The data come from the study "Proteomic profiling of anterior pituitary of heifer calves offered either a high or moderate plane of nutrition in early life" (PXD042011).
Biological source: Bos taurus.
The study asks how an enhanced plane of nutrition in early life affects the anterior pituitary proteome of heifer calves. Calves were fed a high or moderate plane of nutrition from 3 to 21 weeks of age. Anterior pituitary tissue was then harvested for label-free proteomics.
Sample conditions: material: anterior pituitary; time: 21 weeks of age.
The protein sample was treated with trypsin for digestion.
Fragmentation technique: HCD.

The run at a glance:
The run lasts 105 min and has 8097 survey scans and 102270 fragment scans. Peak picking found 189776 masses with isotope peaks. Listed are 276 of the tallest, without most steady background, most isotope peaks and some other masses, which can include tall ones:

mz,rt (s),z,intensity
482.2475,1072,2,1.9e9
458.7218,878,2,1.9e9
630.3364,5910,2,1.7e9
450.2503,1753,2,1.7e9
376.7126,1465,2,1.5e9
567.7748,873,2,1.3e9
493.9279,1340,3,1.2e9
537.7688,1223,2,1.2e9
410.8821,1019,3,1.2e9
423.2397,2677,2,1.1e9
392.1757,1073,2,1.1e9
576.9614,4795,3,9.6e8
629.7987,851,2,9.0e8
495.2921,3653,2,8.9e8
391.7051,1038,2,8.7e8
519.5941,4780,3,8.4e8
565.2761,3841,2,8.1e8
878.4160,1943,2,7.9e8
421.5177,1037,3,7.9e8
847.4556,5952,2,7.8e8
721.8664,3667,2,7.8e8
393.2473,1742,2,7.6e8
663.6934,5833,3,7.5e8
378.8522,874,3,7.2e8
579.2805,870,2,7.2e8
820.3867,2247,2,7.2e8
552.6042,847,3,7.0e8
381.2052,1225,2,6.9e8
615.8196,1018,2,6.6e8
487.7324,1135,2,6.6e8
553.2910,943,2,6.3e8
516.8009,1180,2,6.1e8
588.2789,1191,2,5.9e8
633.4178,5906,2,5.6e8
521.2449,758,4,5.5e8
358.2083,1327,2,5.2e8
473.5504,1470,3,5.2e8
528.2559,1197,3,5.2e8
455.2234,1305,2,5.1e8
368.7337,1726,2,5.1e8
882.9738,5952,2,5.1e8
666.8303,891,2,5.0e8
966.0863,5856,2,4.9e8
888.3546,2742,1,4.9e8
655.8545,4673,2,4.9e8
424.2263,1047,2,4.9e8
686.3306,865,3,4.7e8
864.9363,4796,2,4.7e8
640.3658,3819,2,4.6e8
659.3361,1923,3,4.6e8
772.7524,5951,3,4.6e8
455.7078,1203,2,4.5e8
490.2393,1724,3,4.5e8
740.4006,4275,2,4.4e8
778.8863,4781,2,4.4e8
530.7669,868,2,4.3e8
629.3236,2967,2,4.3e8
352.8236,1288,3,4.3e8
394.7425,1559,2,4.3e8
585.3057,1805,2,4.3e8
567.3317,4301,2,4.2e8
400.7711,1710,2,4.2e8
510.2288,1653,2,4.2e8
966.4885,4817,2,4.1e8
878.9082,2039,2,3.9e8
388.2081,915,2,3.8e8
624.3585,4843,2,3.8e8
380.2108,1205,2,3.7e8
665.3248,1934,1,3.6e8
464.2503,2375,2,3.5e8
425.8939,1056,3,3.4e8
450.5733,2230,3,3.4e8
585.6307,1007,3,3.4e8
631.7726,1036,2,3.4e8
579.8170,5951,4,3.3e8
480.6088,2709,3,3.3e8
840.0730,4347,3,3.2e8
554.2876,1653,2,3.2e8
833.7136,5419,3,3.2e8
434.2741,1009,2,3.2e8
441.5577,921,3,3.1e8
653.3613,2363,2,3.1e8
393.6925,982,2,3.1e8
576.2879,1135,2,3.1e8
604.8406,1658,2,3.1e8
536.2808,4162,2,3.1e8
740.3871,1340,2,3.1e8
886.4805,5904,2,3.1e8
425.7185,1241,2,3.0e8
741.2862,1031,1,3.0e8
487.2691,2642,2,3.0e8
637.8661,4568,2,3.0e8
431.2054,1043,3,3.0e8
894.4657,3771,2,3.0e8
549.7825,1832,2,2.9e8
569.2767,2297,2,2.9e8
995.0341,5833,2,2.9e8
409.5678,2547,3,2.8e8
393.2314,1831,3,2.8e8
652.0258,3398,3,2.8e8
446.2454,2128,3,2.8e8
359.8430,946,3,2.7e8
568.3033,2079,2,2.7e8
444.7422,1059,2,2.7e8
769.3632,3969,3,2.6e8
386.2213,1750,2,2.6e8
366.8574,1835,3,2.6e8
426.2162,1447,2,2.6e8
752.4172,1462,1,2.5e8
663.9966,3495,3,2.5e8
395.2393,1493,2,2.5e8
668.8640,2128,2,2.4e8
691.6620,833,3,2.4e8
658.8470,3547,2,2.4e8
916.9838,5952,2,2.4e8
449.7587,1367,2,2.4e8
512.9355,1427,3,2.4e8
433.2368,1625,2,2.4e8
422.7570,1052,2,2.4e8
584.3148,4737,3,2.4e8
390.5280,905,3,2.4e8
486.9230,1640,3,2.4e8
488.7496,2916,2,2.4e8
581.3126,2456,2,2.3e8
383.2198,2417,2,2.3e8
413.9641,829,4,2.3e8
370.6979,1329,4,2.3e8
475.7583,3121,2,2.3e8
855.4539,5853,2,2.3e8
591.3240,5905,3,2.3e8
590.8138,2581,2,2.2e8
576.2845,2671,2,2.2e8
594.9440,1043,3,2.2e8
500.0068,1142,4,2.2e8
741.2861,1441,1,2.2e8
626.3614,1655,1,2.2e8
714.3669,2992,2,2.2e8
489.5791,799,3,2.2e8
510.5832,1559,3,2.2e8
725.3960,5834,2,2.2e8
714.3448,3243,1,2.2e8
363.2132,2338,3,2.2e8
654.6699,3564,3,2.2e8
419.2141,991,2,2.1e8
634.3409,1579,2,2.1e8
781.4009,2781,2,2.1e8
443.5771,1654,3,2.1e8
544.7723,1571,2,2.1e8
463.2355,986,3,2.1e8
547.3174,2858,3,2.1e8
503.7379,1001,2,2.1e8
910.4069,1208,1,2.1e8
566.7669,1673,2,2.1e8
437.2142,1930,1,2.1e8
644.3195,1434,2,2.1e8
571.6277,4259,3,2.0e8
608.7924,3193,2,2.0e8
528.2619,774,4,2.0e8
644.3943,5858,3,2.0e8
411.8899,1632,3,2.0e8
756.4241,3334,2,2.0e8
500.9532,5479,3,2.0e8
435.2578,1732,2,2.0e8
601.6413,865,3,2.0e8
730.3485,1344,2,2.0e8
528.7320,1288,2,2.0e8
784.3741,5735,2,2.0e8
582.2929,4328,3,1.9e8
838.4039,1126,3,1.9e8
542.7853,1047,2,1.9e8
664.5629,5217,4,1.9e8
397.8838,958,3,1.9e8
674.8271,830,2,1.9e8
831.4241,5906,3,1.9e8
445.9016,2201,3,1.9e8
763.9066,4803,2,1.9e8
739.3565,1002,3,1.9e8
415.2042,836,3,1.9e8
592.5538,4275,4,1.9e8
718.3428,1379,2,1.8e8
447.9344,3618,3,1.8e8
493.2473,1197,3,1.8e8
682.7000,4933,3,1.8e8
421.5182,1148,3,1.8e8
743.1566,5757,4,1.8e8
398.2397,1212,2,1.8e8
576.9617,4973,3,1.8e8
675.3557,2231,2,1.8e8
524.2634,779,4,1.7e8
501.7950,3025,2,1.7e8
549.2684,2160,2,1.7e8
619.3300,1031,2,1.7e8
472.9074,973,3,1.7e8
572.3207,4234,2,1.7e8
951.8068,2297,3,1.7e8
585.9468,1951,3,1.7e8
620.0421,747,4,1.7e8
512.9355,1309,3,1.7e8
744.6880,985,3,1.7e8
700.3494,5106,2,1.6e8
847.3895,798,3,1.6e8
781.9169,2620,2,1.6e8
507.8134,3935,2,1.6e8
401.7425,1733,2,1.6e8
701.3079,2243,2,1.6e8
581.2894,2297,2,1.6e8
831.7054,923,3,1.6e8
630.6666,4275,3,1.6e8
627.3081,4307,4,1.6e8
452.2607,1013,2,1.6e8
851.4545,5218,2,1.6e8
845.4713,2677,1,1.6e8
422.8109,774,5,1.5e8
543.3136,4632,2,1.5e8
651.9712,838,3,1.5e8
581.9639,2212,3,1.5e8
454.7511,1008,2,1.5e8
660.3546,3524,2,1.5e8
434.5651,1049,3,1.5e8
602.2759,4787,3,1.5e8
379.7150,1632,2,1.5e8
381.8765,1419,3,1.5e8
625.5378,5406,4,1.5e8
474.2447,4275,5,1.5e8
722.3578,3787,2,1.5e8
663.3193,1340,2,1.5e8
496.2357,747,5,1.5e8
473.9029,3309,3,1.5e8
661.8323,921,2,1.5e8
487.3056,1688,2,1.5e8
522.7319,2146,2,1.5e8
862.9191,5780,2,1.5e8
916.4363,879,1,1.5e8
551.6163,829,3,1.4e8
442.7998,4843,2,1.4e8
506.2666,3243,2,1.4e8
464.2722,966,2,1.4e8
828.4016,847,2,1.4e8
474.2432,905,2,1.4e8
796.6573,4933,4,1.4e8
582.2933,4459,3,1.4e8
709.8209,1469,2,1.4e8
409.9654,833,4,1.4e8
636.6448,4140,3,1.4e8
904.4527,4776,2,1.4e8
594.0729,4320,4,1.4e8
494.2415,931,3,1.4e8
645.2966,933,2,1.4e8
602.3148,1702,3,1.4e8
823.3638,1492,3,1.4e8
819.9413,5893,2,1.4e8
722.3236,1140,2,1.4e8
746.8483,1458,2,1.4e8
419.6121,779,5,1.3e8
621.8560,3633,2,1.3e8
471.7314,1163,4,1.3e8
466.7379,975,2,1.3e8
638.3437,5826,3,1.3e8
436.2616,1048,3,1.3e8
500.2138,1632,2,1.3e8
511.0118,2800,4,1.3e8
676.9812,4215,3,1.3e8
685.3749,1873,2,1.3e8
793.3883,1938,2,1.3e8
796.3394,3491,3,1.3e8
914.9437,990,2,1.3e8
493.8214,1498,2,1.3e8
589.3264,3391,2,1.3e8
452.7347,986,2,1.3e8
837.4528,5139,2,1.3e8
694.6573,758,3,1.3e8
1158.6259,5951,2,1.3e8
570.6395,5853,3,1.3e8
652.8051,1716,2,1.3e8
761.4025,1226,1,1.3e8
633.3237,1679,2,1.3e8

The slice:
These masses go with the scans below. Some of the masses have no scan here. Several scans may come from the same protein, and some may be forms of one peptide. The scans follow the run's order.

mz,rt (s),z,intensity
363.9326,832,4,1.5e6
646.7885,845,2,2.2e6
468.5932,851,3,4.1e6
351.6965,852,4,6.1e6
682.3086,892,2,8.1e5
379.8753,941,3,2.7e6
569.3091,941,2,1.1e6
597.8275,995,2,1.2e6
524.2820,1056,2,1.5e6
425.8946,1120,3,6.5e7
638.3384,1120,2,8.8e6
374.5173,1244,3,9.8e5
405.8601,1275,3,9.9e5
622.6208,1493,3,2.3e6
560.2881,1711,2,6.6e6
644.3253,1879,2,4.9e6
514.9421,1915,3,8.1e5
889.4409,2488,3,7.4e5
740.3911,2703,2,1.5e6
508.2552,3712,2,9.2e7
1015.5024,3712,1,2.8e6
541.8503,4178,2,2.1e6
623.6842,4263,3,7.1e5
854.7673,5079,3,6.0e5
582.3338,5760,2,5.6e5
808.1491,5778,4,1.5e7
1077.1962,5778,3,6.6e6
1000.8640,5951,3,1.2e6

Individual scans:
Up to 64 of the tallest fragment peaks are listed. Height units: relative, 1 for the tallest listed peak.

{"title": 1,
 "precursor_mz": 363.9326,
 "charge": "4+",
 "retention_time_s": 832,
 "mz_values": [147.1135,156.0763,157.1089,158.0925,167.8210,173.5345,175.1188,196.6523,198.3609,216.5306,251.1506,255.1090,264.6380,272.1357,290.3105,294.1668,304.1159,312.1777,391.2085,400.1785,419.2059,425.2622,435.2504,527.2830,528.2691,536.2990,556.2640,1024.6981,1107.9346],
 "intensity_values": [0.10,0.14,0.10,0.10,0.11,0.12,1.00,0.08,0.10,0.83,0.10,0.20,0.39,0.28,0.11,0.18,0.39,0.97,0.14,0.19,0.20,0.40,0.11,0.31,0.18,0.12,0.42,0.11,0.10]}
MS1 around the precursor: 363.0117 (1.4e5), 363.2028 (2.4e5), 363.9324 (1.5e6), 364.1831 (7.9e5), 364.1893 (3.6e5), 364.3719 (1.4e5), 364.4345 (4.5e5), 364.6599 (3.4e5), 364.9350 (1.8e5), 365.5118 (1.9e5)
Annotated peaks:
175.12 → y1
312.18 → y2
425.26 → y3
272.14 → b2
419.21 → b3
556.26 → b4
400.18 → b6(2+)
157.11 → y1-H2O
158.09 → y1-NH3
294.17 → y2-H2O
536.30 → y4-NH3
255.11 → b2-NH3
391.21 → a3
528.27 → a4
251.15 → internal LH
Proposed peptides:
1. DRFHQDTQLHR [secure]
From: Nucleotide exchange factor SIL1 (SIL1, Q32KV6)

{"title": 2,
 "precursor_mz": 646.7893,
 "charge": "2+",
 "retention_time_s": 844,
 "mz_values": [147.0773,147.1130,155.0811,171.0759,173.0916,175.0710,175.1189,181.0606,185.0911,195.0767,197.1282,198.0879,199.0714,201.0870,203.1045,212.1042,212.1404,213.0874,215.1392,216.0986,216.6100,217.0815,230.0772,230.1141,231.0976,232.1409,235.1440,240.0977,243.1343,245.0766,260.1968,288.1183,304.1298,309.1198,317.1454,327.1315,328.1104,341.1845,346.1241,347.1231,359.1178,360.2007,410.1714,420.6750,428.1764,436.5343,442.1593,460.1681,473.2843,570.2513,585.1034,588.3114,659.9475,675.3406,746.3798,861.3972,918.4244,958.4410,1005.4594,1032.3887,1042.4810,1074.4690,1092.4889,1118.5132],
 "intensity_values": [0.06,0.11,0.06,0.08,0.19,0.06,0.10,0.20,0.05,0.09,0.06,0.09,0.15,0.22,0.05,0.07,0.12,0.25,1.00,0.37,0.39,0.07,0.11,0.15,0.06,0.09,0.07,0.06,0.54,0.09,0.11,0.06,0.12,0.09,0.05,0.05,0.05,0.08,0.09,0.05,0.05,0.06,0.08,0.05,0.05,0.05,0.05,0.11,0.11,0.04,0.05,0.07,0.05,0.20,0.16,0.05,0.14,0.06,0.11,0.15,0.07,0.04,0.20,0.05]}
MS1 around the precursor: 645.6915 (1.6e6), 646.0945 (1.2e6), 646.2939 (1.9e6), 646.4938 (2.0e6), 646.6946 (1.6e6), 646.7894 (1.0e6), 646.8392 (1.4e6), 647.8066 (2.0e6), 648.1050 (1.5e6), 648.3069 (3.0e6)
Annotated peaks:
175.12 → y1
232.14 → y2
360.20 → y3
473.28 → y4
588.31 → y5
675.34 → y6
746.38 → y7
861.40 → y8
217.08 → b2
199.07 → b2-H2O
Proposed peptides:
1. ESSGADASDLQGR [probable]
From: Periplakin (PPL, F1N2K8)

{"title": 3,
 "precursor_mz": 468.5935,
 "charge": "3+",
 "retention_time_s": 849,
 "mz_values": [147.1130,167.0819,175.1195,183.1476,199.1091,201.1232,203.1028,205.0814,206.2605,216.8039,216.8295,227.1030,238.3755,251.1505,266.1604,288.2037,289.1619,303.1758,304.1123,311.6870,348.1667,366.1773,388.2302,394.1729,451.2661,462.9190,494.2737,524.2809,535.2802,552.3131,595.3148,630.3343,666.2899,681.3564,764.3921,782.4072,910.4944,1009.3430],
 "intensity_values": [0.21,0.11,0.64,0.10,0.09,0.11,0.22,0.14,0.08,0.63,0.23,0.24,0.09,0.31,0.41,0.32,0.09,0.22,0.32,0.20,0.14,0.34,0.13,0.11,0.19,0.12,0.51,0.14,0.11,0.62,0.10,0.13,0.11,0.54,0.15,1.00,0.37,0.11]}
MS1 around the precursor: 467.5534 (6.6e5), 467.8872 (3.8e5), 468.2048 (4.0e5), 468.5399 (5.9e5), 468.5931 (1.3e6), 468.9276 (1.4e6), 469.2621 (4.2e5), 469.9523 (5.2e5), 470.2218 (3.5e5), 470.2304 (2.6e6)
Annotated peaks:
175.12 → y1
288.20 → y2
451.27 → y3
552.31 → y4
681.36 → y5
782.41 → y6
910.49 → y7
524.28 → y8(2+)
494.27 → b4
311.69 → b5(2+)
535.28 → y4-NH3
764.39 → y6-H2O
227.10 → b2-NH3
303.18 → b5-NH3(2+)
462.92 → parent-NH3(3+)
251.15 → internal LH
266.16 → internal HK
366.18 → internal DLH
Proposed peptides:
1. KDLHKTETYLR [secure]
From: Somatotropin (GH1, P01246)

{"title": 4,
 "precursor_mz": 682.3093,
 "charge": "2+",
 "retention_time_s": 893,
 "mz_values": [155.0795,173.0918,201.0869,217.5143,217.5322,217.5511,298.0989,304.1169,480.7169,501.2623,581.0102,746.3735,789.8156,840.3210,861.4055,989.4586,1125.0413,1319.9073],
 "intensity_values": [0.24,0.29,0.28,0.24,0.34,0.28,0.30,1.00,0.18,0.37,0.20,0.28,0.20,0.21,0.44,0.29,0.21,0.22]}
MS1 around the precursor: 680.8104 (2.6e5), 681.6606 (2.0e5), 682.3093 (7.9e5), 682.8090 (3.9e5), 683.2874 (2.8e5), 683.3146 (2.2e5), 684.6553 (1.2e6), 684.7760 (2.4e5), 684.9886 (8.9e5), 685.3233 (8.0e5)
Annotated peaks:
746.37 → y7
861.41 → y8
989.46 → y10
201.09 → b2
173.09 → a2
Proposed peptides:
1. AESSGADASDLQGR [probable]
From: Periplakin (PPL, F1N2K8)

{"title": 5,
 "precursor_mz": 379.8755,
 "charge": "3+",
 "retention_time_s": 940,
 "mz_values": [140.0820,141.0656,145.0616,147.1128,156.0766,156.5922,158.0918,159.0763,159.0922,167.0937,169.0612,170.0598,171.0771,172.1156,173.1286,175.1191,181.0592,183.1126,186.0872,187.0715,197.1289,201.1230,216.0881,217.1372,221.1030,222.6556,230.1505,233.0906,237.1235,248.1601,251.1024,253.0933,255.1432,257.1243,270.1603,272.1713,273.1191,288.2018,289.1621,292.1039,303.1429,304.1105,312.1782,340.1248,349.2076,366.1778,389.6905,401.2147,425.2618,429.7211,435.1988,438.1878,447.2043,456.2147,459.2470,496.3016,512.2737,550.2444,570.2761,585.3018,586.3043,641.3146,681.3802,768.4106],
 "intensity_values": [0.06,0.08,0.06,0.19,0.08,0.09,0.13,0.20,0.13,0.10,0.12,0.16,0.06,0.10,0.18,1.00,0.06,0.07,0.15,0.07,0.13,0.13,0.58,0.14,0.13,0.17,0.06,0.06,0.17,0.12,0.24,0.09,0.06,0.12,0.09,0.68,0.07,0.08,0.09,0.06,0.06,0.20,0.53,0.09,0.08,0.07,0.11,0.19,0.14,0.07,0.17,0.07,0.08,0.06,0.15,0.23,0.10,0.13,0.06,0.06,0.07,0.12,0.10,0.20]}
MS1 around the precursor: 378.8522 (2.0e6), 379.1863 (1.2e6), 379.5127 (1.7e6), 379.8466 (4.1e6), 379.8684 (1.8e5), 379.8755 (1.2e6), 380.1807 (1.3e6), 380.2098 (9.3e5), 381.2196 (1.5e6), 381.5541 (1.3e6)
Annotated peaks:
175.12 → y1
312.18 → y2
156.59 → y2(2+)
425.26 → y3
496.30 → y4
681.38 → y6
768.41 → y7
257.12 → b3
158.09 → y1-NH3
273.12 → internal SGQ
Proposed peptides:
1. AGQLSGQALHR [secure]
From: Sad1 and UNC84 domain containing 1 (SUN1, A0AAA9U142)

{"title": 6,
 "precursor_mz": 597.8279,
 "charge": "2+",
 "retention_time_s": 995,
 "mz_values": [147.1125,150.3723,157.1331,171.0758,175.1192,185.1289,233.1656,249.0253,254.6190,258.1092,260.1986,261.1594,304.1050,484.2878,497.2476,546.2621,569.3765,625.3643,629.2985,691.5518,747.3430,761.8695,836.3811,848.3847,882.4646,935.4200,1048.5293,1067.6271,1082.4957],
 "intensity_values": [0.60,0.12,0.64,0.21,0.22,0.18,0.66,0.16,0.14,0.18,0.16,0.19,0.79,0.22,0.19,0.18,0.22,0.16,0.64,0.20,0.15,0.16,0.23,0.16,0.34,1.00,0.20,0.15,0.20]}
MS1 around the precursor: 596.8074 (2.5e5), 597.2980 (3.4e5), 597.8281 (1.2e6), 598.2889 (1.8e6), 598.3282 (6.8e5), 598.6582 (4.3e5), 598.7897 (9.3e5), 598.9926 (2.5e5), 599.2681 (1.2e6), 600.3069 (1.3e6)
Annotated peaks:
147.11 → y1
260.20 → y2
625.36 → y5
882.46 → y7
185.13 → b2
836.38 → b7
1048.53 → b9
497.25 → y8-NH3(2+)
157.13 → a2
Proposed peptides:
1. ALQEQHEVLK [secure]
From: Periplakin (PPL, F1N2K8)

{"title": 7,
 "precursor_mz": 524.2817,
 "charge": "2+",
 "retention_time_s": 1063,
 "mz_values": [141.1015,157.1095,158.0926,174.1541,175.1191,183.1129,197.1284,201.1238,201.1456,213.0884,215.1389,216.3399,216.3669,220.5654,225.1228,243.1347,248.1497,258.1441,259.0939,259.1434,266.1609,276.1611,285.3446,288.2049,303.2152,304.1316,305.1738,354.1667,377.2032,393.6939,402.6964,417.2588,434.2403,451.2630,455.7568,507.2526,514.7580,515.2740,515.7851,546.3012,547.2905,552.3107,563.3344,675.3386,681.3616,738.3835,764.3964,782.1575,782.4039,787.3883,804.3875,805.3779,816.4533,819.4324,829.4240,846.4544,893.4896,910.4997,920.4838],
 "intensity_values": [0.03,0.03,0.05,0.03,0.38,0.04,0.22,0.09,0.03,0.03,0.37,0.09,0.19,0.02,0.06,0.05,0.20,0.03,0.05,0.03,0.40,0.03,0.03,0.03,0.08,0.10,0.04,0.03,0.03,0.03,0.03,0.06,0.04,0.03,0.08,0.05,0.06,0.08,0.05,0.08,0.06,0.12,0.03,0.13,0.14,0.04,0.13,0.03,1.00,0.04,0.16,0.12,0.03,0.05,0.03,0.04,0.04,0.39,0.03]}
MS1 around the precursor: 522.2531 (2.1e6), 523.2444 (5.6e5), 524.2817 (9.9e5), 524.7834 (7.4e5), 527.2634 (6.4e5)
Relative to scan 3, the neutral mass is about 356.21 Da lighter. Recurring here: scan 3's y1, y2, y3, y4, y5, y6 and y7.
Annotated peaks:
175.12 → y1
288.20 → y2
451.26 → y3
552.31 → y4
681.36 → y5
782.40 → y6
910.50 → y7
455.76 → y7(2+)
266.16 → b2
157.11 → y1-H2O
158.09 → y1-NH3
434.24 → y3-NH3
764.40 → y6-H2O
893.49 → y7-NH3
248.15 → b2-H2O
515.27 → parent-H2O(2+)
Proposed peptides:
1. HKTETYLR [secure]
From: Somatotropin (GH1, P01246)

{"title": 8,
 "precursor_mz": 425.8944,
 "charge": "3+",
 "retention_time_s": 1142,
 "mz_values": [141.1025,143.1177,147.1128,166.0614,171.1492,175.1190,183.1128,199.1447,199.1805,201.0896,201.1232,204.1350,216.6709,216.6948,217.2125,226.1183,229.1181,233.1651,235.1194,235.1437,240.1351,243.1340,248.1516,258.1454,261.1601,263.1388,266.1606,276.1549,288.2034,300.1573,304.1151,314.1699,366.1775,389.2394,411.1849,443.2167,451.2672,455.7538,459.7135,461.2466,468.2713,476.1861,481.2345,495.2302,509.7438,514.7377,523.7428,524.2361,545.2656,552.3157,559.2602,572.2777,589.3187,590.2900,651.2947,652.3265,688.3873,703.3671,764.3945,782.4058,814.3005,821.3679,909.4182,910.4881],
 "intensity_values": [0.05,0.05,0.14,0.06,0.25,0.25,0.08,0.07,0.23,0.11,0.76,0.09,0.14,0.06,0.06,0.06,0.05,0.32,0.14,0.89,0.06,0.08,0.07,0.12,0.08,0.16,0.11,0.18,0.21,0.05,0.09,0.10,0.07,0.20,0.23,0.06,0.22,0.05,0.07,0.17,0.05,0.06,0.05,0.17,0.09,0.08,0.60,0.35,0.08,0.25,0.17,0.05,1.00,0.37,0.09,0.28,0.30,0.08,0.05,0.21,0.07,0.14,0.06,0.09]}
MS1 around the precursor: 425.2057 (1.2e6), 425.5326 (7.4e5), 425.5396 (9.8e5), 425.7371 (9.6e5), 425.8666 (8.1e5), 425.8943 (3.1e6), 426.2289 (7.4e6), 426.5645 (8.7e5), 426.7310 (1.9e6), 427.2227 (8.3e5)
Relative to scan 3, the neutral mass is about 128.10 Da lighter. Shared peaks include scan 3's y1, y2, y3, y4 and y6. Moved by the same mass: scan 3's b4 to 366.18 (b3 here).
Annotated peaks:
175.12 → y1
288.20 → y2
451.27 → y3
552.32 → y4
782.41 → y6
455.75 → y7(2+)
229.12 → b2
366.18 → b3
764.39 → y6-H2O
201.12 → a2
Proposed peptides:
1. DLHKTETYLR [secure]
From: Somatotropin (GH1, P01246)

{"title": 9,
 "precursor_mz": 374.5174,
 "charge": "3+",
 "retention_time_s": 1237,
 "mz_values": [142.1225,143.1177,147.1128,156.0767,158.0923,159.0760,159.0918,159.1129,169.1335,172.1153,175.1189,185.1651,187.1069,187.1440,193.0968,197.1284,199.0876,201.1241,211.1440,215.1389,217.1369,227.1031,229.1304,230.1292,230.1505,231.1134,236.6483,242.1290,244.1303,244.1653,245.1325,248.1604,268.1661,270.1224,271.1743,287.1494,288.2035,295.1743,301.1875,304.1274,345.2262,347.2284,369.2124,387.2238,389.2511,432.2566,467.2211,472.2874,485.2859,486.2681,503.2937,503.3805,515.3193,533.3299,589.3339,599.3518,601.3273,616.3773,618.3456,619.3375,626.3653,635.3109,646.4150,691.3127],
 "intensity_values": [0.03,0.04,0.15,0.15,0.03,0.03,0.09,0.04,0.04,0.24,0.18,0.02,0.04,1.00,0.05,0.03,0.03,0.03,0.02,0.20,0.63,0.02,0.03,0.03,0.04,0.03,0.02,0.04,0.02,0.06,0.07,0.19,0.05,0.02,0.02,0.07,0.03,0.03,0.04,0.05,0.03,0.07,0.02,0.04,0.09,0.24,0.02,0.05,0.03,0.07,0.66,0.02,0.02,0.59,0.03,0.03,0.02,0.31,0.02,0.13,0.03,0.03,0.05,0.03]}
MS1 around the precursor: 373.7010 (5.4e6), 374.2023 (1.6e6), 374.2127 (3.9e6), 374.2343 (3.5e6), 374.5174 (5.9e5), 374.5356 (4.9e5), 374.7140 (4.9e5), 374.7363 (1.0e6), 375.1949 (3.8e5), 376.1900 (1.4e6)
Annotated peaks: no ion series assigned
Proposed peptides: not identified

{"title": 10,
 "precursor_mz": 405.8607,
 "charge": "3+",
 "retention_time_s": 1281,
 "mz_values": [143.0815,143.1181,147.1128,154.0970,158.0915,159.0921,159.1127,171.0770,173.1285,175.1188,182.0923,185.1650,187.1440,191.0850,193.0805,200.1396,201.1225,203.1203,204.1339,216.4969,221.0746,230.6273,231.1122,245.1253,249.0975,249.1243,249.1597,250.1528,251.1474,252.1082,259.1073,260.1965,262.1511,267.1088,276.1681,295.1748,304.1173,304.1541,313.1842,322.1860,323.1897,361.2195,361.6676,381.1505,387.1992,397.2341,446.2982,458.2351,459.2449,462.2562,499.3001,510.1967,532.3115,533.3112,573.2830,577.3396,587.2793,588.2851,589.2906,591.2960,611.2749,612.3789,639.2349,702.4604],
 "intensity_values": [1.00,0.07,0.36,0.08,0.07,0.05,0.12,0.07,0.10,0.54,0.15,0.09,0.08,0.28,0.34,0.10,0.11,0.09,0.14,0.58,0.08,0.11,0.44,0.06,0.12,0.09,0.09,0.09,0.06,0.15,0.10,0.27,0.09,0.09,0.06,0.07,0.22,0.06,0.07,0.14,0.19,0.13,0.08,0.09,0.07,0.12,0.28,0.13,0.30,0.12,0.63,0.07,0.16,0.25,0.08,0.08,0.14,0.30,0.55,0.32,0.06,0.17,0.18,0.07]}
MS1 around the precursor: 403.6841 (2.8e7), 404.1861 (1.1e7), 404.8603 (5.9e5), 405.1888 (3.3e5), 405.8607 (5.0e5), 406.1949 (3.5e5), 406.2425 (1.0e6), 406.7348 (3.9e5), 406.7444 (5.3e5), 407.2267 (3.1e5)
Annotated peaks:
147.11 → y1
260.20 → y2
446.30 → y4
577.34 → y5
252.11 → b2
381.15 → b3
510.20 → b4
639.23 → b5
Proposed peptides:
1. NHEEEMSVLK [probable]
From: Keratin, type I cytoskeletal 19 (KRT19, P08728) (or a close relative)

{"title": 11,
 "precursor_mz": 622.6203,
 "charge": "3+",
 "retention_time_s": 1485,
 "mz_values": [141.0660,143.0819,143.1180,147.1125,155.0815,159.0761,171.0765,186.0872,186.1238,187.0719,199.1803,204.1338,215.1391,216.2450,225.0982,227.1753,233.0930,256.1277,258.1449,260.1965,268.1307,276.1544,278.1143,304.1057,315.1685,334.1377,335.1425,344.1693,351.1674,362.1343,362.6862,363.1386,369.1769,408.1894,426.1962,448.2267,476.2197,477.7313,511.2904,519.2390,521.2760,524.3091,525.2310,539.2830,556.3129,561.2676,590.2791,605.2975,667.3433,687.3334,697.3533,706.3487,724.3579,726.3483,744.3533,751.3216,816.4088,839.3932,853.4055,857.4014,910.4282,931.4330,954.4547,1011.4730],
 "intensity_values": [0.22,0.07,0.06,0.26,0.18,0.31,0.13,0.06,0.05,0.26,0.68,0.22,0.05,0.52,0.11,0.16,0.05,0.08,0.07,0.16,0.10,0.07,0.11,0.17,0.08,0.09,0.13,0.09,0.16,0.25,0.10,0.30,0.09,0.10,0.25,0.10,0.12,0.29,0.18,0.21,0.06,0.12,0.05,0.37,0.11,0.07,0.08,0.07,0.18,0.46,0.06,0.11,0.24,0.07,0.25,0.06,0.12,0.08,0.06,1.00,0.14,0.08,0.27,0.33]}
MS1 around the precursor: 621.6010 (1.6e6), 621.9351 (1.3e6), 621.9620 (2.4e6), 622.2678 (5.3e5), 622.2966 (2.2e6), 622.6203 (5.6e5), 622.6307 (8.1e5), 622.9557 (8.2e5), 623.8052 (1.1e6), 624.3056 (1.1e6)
Annotated peaks: no ion series assigned
Proposed peptides: no confident match

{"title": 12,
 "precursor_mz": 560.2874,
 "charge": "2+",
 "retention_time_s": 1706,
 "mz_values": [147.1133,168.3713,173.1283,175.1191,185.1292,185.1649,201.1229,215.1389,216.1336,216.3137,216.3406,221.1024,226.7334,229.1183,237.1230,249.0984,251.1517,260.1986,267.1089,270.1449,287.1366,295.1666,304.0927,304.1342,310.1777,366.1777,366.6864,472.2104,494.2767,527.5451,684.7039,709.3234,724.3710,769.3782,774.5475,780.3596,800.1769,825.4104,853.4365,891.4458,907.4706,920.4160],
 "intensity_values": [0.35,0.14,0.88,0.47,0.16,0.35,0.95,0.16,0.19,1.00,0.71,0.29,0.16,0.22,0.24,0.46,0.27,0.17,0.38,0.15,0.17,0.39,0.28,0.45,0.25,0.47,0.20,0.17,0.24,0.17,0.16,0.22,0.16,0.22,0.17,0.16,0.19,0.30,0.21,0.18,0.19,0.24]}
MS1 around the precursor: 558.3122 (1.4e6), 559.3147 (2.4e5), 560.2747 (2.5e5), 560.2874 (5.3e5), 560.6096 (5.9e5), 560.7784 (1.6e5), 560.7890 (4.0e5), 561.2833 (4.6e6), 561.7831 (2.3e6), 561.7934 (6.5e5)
Relative to scan 8, the neutral mass is about 156.10 Da lighter. The peaks in common include scan 8's b2 and b3. Shifted by that mass: that scan's y3 to 295.17 (y2 here).
Annotated peaks:
295.17 → y2
891.45 → y7
229.12 → b2
366.18 → b3
494.28 → b4
724.37 → b6
825.41 → b7
201.12 → a2
Proposed peptides:
1. DLHKTETYL [probable]
From: Somatotropin (GH1, P01246)

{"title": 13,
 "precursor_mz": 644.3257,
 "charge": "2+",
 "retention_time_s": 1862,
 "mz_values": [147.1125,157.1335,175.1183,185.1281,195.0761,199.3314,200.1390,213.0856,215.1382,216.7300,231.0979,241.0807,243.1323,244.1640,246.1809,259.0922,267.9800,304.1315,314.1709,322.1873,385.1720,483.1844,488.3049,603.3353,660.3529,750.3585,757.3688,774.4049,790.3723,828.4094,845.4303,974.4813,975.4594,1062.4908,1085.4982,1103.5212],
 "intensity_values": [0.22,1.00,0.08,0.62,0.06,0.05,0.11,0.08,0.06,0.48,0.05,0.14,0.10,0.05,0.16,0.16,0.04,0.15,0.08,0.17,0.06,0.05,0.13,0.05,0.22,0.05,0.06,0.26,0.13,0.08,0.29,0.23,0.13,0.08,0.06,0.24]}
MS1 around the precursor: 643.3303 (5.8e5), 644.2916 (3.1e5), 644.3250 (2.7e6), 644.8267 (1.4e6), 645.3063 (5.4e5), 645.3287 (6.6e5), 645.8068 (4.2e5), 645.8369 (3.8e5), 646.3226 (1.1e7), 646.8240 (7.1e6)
Annotated peaks:
147.11 → y1
246.18 → y2
488.30 → y4
603.34 → y5
660.35 → y6
774.40 → y7
845.43 → y8
974.48 → y9
1103.52 → y10
185.13 → b2
314.17 → b3
757.37 → y7-NH3
828.41 → y8-NH3
1085.50 → y10-H2O
157.13 → a2
215.14 → internal LE-CO
231.10 → internal EE-CO
241.08 → internal EE-H2O
243.13 → internal LE
259.09 → internal EE
Proposed peptides:
1. ALEEANGDLEVK [secure]
From: Keratin, type I cytoskeletal 19 (KRT19, P08728) (or a close relative)

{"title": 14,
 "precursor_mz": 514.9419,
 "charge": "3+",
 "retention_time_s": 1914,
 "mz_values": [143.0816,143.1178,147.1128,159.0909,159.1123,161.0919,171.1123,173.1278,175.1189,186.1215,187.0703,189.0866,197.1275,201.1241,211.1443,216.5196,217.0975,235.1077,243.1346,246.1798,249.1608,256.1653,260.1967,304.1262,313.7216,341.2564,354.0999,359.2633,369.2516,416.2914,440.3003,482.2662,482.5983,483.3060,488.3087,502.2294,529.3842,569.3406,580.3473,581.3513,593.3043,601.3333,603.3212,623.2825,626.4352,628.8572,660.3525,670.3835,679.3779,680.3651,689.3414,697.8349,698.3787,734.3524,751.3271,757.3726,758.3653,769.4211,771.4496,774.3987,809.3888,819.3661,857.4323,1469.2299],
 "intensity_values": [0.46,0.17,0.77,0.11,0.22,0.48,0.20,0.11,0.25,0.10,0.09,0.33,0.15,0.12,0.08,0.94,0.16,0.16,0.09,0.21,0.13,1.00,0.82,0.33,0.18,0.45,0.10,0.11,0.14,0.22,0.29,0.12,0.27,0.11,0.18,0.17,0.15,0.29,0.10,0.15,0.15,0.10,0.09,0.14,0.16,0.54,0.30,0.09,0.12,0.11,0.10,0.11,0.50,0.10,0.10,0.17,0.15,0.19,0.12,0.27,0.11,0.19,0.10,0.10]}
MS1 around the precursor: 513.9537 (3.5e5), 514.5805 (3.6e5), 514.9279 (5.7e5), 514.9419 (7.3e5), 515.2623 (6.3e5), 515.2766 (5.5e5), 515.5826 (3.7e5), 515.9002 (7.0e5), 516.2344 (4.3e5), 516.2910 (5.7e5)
Relative to scan 13, the neutral mass is about 255.17 Da heavier. Shared peaks include scan 13's y1, y2, y4, y6 and y7. Shifted by that mass: that scan's b2 to 440.30 (b4 here), b3 to 569.34 (b5 here).
Annotated peaks:
147.11 → y1
246.18 → y2
488.31 → y4
660.35 → y6
774.40 → y7
440.30 → b4
569.34 → b5
698.38 → b6
769.42 → b7
757.37 → y7-NH3
680.37 → b6-H2O
670.38 → a6
Proposed peptides:
1. VRALEEANGDLEVK [secure]
From: Keratin, type I cytoskeletal 19 (KRT19, P08728) (or a close relative)

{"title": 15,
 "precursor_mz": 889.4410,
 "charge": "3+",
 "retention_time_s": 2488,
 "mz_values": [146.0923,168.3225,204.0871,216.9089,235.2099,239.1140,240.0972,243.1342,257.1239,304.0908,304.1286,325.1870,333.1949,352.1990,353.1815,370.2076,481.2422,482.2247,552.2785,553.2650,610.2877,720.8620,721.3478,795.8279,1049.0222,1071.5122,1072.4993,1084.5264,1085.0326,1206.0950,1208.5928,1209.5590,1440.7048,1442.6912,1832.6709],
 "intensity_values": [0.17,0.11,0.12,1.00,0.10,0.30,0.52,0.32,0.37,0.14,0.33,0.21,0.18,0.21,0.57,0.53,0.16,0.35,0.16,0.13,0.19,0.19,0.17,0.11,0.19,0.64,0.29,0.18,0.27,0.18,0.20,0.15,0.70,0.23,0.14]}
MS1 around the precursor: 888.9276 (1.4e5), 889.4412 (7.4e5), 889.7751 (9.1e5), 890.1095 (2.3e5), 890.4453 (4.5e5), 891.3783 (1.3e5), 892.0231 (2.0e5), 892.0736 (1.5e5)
Annotated peaks:
333.19 → y2
1071.51 → y10
1440.70 → y14
720.86 → y14(2+)
1049.02 → y21(2+)
1084.53 → y22(2+)
257.12 → b2
370.21 → b3
239.11 → b2-H2O
240.10 → b2-NH3
352.20 → b3-H2O
353.18 → b3-NH3
481.24 → b4-H2O
482.22 → b4-NH3
552.28 → b5-H2O
553.27 → b5-NH3
610.29 → b6-NH3
1208.59 → b12-H2O
1209.56 → b12-NH3
243.13 → internal LE
1085.03 → y22(2+) iso1
Proposed peptides:
1. QQLEAGASQEALPGSKPGPGAEETWK [probable]
From: Periplakin (PPL, F1N2K8)

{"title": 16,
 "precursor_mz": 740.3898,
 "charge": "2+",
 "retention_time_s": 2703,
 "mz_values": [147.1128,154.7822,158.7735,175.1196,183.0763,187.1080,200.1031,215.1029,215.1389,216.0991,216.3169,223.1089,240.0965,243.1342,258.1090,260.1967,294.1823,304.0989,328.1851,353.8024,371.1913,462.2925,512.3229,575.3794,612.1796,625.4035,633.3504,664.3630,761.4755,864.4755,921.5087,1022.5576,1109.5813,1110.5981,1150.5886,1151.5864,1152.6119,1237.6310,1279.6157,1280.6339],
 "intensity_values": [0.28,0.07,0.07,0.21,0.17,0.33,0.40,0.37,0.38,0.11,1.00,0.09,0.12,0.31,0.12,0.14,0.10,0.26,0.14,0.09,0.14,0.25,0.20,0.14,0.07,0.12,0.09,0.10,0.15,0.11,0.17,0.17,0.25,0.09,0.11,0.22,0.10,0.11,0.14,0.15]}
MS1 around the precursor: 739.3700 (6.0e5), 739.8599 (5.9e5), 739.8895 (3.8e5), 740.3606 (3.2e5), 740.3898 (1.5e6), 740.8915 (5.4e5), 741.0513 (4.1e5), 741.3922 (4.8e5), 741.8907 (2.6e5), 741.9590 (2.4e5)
Annotated peaks:
147.11 → y1
260.20 → y2
462.29 → y4
575.38 → y5
761.48 → y7
921.51 → y8
1022.56 → y9
1109.58 → y10
243.13 → b2
371.19 → b3
215.14 → a2
Proposed peptides:
1. LEQSTC[Carbamidomethyl]SVITTLK [secure]
From: WD repeat and FYVE domain-containing protein 1 (WDFY1, Q2KIY3)

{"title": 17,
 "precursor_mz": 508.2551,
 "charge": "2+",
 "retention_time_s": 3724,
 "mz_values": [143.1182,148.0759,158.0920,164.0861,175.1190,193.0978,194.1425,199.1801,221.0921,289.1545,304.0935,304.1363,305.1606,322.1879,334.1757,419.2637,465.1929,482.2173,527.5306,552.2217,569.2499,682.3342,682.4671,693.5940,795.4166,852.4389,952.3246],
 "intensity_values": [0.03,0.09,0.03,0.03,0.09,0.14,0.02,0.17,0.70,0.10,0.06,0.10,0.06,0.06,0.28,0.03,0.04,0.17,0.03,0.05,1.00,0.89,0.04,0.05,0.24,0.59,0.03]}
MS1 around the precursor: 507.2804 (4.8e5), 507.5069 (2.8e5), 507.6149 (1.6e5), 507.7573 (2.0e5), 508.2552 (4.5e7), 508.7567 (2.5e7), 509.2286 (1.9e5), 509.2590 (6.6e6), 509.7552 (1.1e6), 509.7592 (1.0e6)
Annotated peaks:
175.12 → y1
322.19 → y2
482.22 → y3
569.25 → y4
682.33 → y5
795.42 → y6
852.44 → y7
221.09 → b2
334.18 → b3
158.09 → y1-NH3
305.16 → y2-NH3
465.19 → y3-NH3
552.22 → y4-NH3
193.10 → a2
Proposed peptides:
1. YGLLSC[Carbamidomethyl]FR [secure]
From: Somatotropin (GH1, P01246)

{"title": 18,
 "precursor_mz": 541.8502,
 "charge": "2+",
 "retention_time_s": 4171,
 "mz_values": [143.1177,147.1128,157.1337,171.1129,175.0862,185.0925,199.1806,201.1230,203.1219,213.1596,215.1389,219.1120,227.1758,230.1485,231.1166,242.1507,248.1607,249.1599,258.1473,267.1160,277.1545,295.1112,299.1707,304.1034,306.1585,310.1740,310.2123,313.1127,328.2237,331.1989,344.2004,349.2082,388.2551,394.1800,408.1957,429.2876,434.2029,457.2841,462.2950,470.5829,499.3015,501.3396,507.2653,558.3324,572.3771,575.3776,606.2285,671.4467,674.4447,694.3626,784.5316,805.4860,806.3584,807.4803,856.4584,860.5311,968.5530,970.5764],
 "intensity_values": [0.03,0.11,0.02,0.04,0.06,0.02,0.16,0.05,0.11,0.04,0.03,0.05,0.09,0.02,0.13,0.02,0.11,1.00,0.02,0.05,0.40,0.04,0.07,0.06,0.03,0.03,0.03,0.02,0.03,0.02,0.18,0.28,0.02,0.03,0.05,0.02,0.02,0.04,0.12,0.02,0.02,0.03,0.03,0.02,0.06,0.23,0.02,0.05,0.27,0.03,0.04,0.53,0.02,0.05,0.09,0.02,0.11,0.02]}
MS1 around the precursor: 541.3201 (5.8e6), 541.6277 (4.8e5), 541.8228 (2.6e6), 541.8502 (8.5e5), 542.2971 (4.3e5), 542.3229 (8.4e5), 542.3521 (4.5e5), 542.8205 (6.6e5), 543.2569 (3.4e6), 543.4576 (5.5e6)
Annotated peaks:
147.11 → y1
388.26 → y3
501.34 → y4
572.38 → y5
671.45 → y6
784.53 → y7
171.11 → b2
299.17 → b3
258.15 → y2-NH3
143.12 → a2
Proposed peptides:
1. LGQLVALLQK [probable]
From: Sad1 and UNC84 domain containing 1 (SUN1, A0AAA9U142)
Further peaks fit a co-eluting peptide: LYMVLITTK (2+), giving y2 248.16, b2 277.15, y3 349.21, b3 408.20, y4 462.30, b4 507.27, y5 575.38, y6 674.44, y7 805.49, y8 968.55

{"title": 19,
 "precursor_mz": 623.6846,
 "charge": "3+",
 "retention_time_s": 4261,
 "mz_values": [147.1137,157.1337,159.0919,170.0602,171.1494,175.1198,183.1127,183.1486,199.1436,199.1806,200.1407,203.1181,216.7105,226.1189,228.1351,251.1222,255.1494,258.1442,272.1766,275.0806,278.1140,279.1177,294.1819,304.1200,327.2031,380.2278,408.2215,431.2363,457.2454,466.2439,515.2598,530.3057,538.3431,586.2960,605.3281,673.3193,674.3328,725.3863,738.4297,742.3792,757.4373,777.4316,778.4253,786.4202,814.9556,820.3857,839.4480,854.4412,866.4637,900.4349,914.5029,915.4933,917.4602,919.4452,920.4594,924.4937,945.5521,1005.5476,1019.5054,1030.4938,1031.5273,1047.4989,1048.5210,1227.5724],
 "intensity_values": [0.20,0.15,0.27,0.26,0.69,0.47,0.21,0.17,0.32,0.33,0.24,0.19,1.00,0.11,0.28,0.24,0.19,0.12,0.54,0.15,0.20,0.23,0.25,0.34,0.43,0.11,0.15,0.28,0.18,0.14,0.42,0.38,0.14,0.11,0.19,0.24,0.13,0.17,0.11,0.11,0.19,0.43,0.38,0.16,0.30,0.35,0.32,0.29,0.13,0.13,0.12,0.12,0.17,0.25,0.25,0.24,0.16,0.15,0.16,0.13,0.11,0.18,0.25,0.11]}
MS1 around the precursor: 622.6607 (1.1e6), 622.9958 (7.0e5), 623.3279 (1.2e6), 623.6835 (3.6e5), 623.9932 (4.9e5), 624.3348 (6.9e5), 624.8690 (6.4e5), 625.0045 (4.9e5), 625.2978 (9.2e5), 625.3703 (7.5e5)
Annotated peaks:
147.11 → y1
294.18 → y2
408.22 → y3
777.43 → y7
924.49 → y8
538.34 → b5
945.55 → b10
157.13 → a2
Proposed peptides:
1. ALKPQPGPGVFGALQNFK [probable]
From: GRC5 (PHF2, A0AAA9SP28)
Further peaks fit a co-eluting peptide: HTYLPLEVC[Carbamidomethyl]NIVAGQR (3+), giving y1 175.12, y4 431.24, b4 515.26, y5 530.31, y7 757.44, b7 854.44, y8 917.46

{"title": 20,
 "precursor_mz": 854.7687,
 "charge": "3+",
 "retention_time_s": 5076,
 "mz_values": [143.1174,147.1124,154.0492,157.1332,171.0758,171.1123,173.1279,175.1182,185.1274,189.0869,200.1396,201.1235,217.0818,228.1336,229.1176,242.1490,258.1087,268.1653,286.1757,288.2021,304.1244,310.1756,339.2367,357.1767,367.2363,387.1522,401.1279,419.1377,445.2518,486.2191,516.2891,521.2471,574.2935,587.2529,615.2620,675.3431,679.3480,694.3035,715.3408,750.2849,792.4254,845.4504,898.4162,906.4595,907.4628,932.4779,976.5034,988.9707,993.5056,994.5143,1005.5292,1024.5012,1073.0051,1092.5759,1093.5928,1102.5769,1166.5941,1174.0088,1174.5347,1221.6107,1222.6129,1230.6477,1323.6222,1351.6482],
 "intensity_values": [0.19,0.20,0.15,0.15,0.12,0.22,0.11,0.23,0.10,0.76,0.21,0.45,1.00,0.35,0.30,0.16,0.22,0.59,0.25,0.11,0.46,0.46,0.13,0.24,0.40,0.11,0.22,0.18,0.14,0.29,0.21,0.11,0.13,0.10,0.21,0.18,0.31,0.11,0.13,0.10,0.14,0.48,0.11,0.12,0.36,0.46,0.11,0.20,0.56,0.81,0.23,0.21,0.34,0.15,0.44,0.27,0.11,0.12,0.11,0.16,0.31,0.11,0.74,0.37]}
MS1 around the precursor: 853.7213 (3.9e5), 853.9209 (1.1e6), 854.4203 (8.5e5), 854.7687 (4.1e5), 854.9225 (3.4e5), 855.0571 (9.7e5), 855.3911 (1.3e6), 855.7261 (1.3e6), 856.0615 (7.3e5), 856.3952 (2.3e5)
Annotated peaks:
175.12 → y1
445.25 → y4
574.29 → y5
675.34 → y6
845.45 → y8
932.48 → y9
1102.58 → y11
1230.65 → y13
Proposed peptides:
1. QMPTSETIVSAVSGAGISGITEAQAR as its M+1 isotope [probable]
From: Sad1 and UNC84 domain containing 1 (SUN1, A0AAA9U142)

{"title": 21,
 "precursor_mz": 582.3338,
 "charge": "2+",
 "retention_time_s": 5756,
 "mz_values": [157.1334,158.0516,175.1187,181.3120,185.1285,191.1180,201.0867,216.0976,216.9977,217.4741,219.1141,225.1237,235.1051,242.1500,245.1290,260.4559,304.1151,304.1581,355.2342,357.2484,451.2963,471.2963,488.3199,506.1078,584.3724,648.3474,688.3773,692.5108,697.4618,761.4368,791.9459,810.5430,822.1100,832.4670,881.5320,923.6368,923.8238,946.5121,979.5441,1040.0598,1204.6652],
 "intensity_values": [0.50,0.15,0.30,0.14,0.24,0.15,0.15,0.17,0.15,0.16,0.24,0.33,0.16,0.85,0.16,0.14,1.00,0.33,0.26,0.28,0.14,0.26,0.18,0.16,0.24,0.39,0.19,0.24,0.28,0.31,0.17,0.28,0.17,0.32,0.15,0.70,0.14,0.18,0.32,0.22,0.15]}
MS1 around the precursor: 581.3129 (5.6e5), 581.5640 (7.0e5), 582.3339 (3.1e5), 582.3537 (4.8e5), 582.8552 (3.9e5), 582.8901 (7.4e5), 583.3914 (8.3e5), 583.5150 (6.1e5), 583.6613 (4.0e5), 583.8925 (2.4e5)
Annotated peaks:
175.12 → y1
488.32 → y4
648.35 → y5
761.44 → y6
832.47 → y7
979.54 → y8
185.13 → b2
471.30 → y4-NH3
157.13 → a2
Proposed peptides:
1. ALFALC[Carbamidomethyl]SLLR [secure]
From: Nucleotide exchange factor SIL1 (SIL1, Q32KV6)

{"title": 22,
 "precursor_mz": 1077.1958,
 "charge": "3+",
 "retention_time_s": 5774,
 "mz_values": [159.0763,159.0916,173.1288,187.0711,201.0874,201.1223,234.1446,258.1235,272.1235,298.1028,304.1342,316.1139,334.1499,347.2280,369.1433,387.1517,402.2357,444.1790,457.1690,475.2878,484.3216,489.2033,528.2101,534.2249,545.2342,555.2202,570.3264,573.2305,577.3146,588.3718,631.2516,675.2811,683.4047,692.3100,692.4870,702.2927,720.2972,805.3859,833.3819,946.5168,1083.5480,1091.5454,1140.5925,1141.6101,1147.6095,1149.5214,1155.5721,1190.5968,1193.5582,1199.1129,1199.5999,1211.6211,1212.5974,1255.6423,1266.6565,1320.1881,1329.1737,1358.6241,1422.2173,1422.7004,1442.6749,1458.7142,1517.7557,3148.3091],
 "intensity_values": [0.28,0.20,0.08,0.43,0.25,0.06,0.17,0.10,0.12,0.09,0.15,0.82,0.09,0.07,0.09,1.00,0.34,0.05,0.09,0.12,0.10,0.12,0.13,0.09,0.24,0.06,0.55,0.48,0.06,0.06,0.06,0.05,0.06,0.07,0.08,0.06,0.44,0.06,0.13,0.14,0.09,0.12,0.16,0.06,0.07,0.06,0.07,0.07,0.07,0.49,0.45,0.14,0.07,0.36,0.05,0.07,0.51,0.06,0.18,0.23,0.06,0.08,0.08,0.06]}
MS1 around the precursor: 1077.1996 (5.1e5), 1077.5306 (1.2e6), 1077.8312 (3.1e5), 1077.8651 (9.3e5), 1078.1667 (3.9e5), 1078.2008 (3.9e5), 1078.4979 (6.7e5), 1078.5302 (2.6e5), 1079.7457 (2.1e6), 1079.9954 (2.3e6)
Annotated peaks:
234.14 → y2
347.23 → y3
475.29 → y4
588.37 → y5
946.52 → y8
1140.59 → y10
1091.55 → y19(2+)
1199.11 → y21(2+)
1255.64 → y22(2+)
1329.17 → y23(2+)
1422.22 → y24(2+)
187.07 → b2
316.11 → b3
387.15 → b4
573.23 → b5
720.30 → b6
833.38 → b7
1149.52 → b10
1190.60 → y21-NH3(2+)
1320.19 → y23-H2O(2+)
298.10 → b3-H2O
369.14 → b4-H2O
555.22 → b5-H2O
702.29 → b6-H2O
159.08 → a2
545.23 → a5
805.39 → a7
173.13 → internal IS-CO
201.09 → internal AE
201.12 → internal IS
258.12 → internal AW
272.12 → internal AEA
159.09 → imm(W)
Proposed peptides:
1. DAEAWFISQTEELNREVAGHTEQLQISK [secure]
From: Keratin, type I cytoskeletal 19 (KRT19, P08728) (or a close relative)

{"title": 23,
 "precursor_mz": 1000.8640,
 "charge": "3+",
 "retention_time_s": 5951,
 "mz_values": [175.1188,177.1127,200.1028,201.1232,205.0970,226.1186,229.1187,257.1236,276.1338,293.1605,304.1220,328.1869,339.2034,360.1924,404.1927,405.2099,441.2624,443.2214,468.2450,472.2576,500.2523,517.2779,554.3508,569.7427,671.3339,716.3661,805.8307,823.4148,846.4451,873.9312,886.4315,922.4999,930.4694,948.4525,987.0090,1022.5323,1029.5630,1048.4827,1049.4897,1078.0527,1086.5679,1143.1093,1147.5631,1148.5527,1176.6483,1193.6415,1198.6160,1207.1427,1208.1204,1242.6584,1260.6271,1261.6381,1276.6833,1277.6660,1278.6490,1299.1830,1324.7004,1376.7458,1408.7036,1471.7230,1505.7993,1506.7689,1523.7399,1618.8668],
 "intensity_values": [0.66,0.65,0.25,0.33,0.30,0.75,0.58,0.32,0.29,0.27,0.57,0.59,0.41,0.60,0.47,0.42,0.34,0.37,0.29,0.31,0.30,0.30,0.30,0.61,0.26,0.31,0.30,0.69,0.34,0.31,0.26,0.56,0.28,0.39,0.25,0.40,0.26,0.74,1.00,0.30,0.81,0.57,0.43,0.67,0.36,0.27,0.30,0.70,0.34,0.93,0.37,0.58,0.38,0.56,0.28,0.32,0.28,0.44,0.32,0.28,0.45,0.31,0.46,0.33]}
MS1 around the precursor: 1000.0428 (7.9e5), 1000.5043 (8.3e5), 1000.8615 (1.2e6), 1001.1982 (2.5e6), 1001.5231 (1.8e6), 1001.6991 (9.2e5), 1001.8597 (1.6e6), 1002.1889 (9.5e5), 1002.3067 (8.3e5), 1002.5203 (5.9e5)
Annotated peaks:
175.12 → y1
405.21 → y3
846.45 → y7
1048.48 → y9
873.93 → y16(2+)
930.47 → y17(2+)
987.01 → y18(2+)
1022.53 → y19(2+)
1086.57 → y20(2+)
1143.11 → y21(2+)
1207.14 → y22(2+)
1242.66 → y23(2+)
1299.18 → y24(2+)
205.10 → b2
276.13 → b3
404.19 → b4
517.28 → b5
716.37 → b7
1471.72 → y13-H2O
1078.05 → y20-NH3(2+)
1198.62 → y22-NH3(2+)
500.25 → b5-NH3
257.12 → internal GAQ
Proposed peptides:
1. FGAQLAQIQALISGIEAQLSDVRADTER [secure]
From: Keratin, type I cytoskeletal 19 (KRT19, P08728) (or a close relative)

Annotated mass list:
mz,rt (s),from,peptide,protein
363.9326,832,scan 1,DRFHQDTQLHR,SIL1
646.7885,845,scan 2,ESSGADASDLQGR,PPL
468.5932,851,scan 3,KDLHKTETYLR,GH1
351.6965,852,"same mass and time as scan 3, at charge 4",KDLHKTETYLR,GH1
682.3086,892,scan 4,AESSGADASDLQGR,PPL
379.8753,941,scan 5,AGQLSGQALHR,SUN1
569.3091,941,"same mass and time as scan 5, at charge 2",AGQLSGQALHR,SUN1
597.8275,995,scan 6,ALQEQHEVLK,PPL
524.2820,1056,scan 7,HKTETYLR,GH1
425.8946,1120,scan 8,DLHKTETYLR,GH1
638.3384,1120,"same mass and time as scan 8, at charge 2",DLHKTETYLR,GH1
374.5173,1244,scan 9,unlabelled,-
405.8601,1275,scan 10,NHEEEMSVLK,KRT19 (or a close relative)
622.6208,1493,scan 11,unlabelled,-
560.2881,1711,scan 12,DLHKTETYL,GH1
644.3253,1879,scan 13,ALEEANGDLEVK,KRT19 (or a close relative)
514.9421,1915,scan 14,VRALEEANGDLEVK,KRT19 (or a close relative)
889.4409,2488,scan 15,QQLEAGASQEALPGSKPGPGAEETWK,PPL
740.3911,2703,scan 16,LEQSTC[Carbamidomethyl]SVITTLK,WDFY1
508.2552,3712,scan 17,YGLLSC[Carbamidomethyl]FR,GH1
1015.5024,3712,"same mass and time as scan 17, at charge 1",YGLLSC[Carbamidomethyl]FR,GH1
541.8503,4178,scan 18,LGQLVALLQK,SUN1
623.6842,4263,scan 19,ALKPQPGPGVFGALQNFK,PHF2
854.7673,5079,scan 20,QMPTSETIVSAVSGAGISGITEAQAR as its M+1 isotope,SUN1
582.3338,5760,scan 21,ALFALC[Carbamidomethyl]SLLR,SIL1
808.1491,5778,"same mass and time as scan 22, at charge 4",DAEAWFISQTEELNREVAGHTEQLQISK,KRT19 (or a close relative)
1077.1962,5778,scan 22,DAEAWFISQTEELNREVAGHTEQLQISK,KRT19 (or a close relative)
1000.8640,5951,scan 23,FGAQLAQIQALISGIEAQLSDVRADTER,KRT19 (or a close relative)

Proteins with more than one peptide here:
- Scans 1 and 21: 2 peptides of Nucleotide exchange factor SIL1 (SIL1, Q32KV6). These scans cover residues 290-299 and 411-421 of its 462 residues.
- Scans 2, 4, 6 and 15: 4 peptides of Periplakin (PPL, F1N2K8). These scans cover residues 594-617 and 981-1006 of its 1871 residues.
- Scans 3, 7, 8, 12 and 17: 5 peptides of Somatotropin (GH1, P01246). These scans cover residues 185-203 of its 217 residues.
- Scans 5, 18 and 20: 3 peptides of Sad1 and UNC84 domain containing 1 (SUN1, A0AAA9U142). These scans cover residues 329-339, 494-503 and 673-698 of its 886 residues.
- Scans 10, 13, 14, 22 and 23: 5 peptides of Keratin, type I cytoskeletal 19 (KRT19, P08728). These scans cover residues 97-110, 216-225, 265-292 and 330-357 of its 399 residues.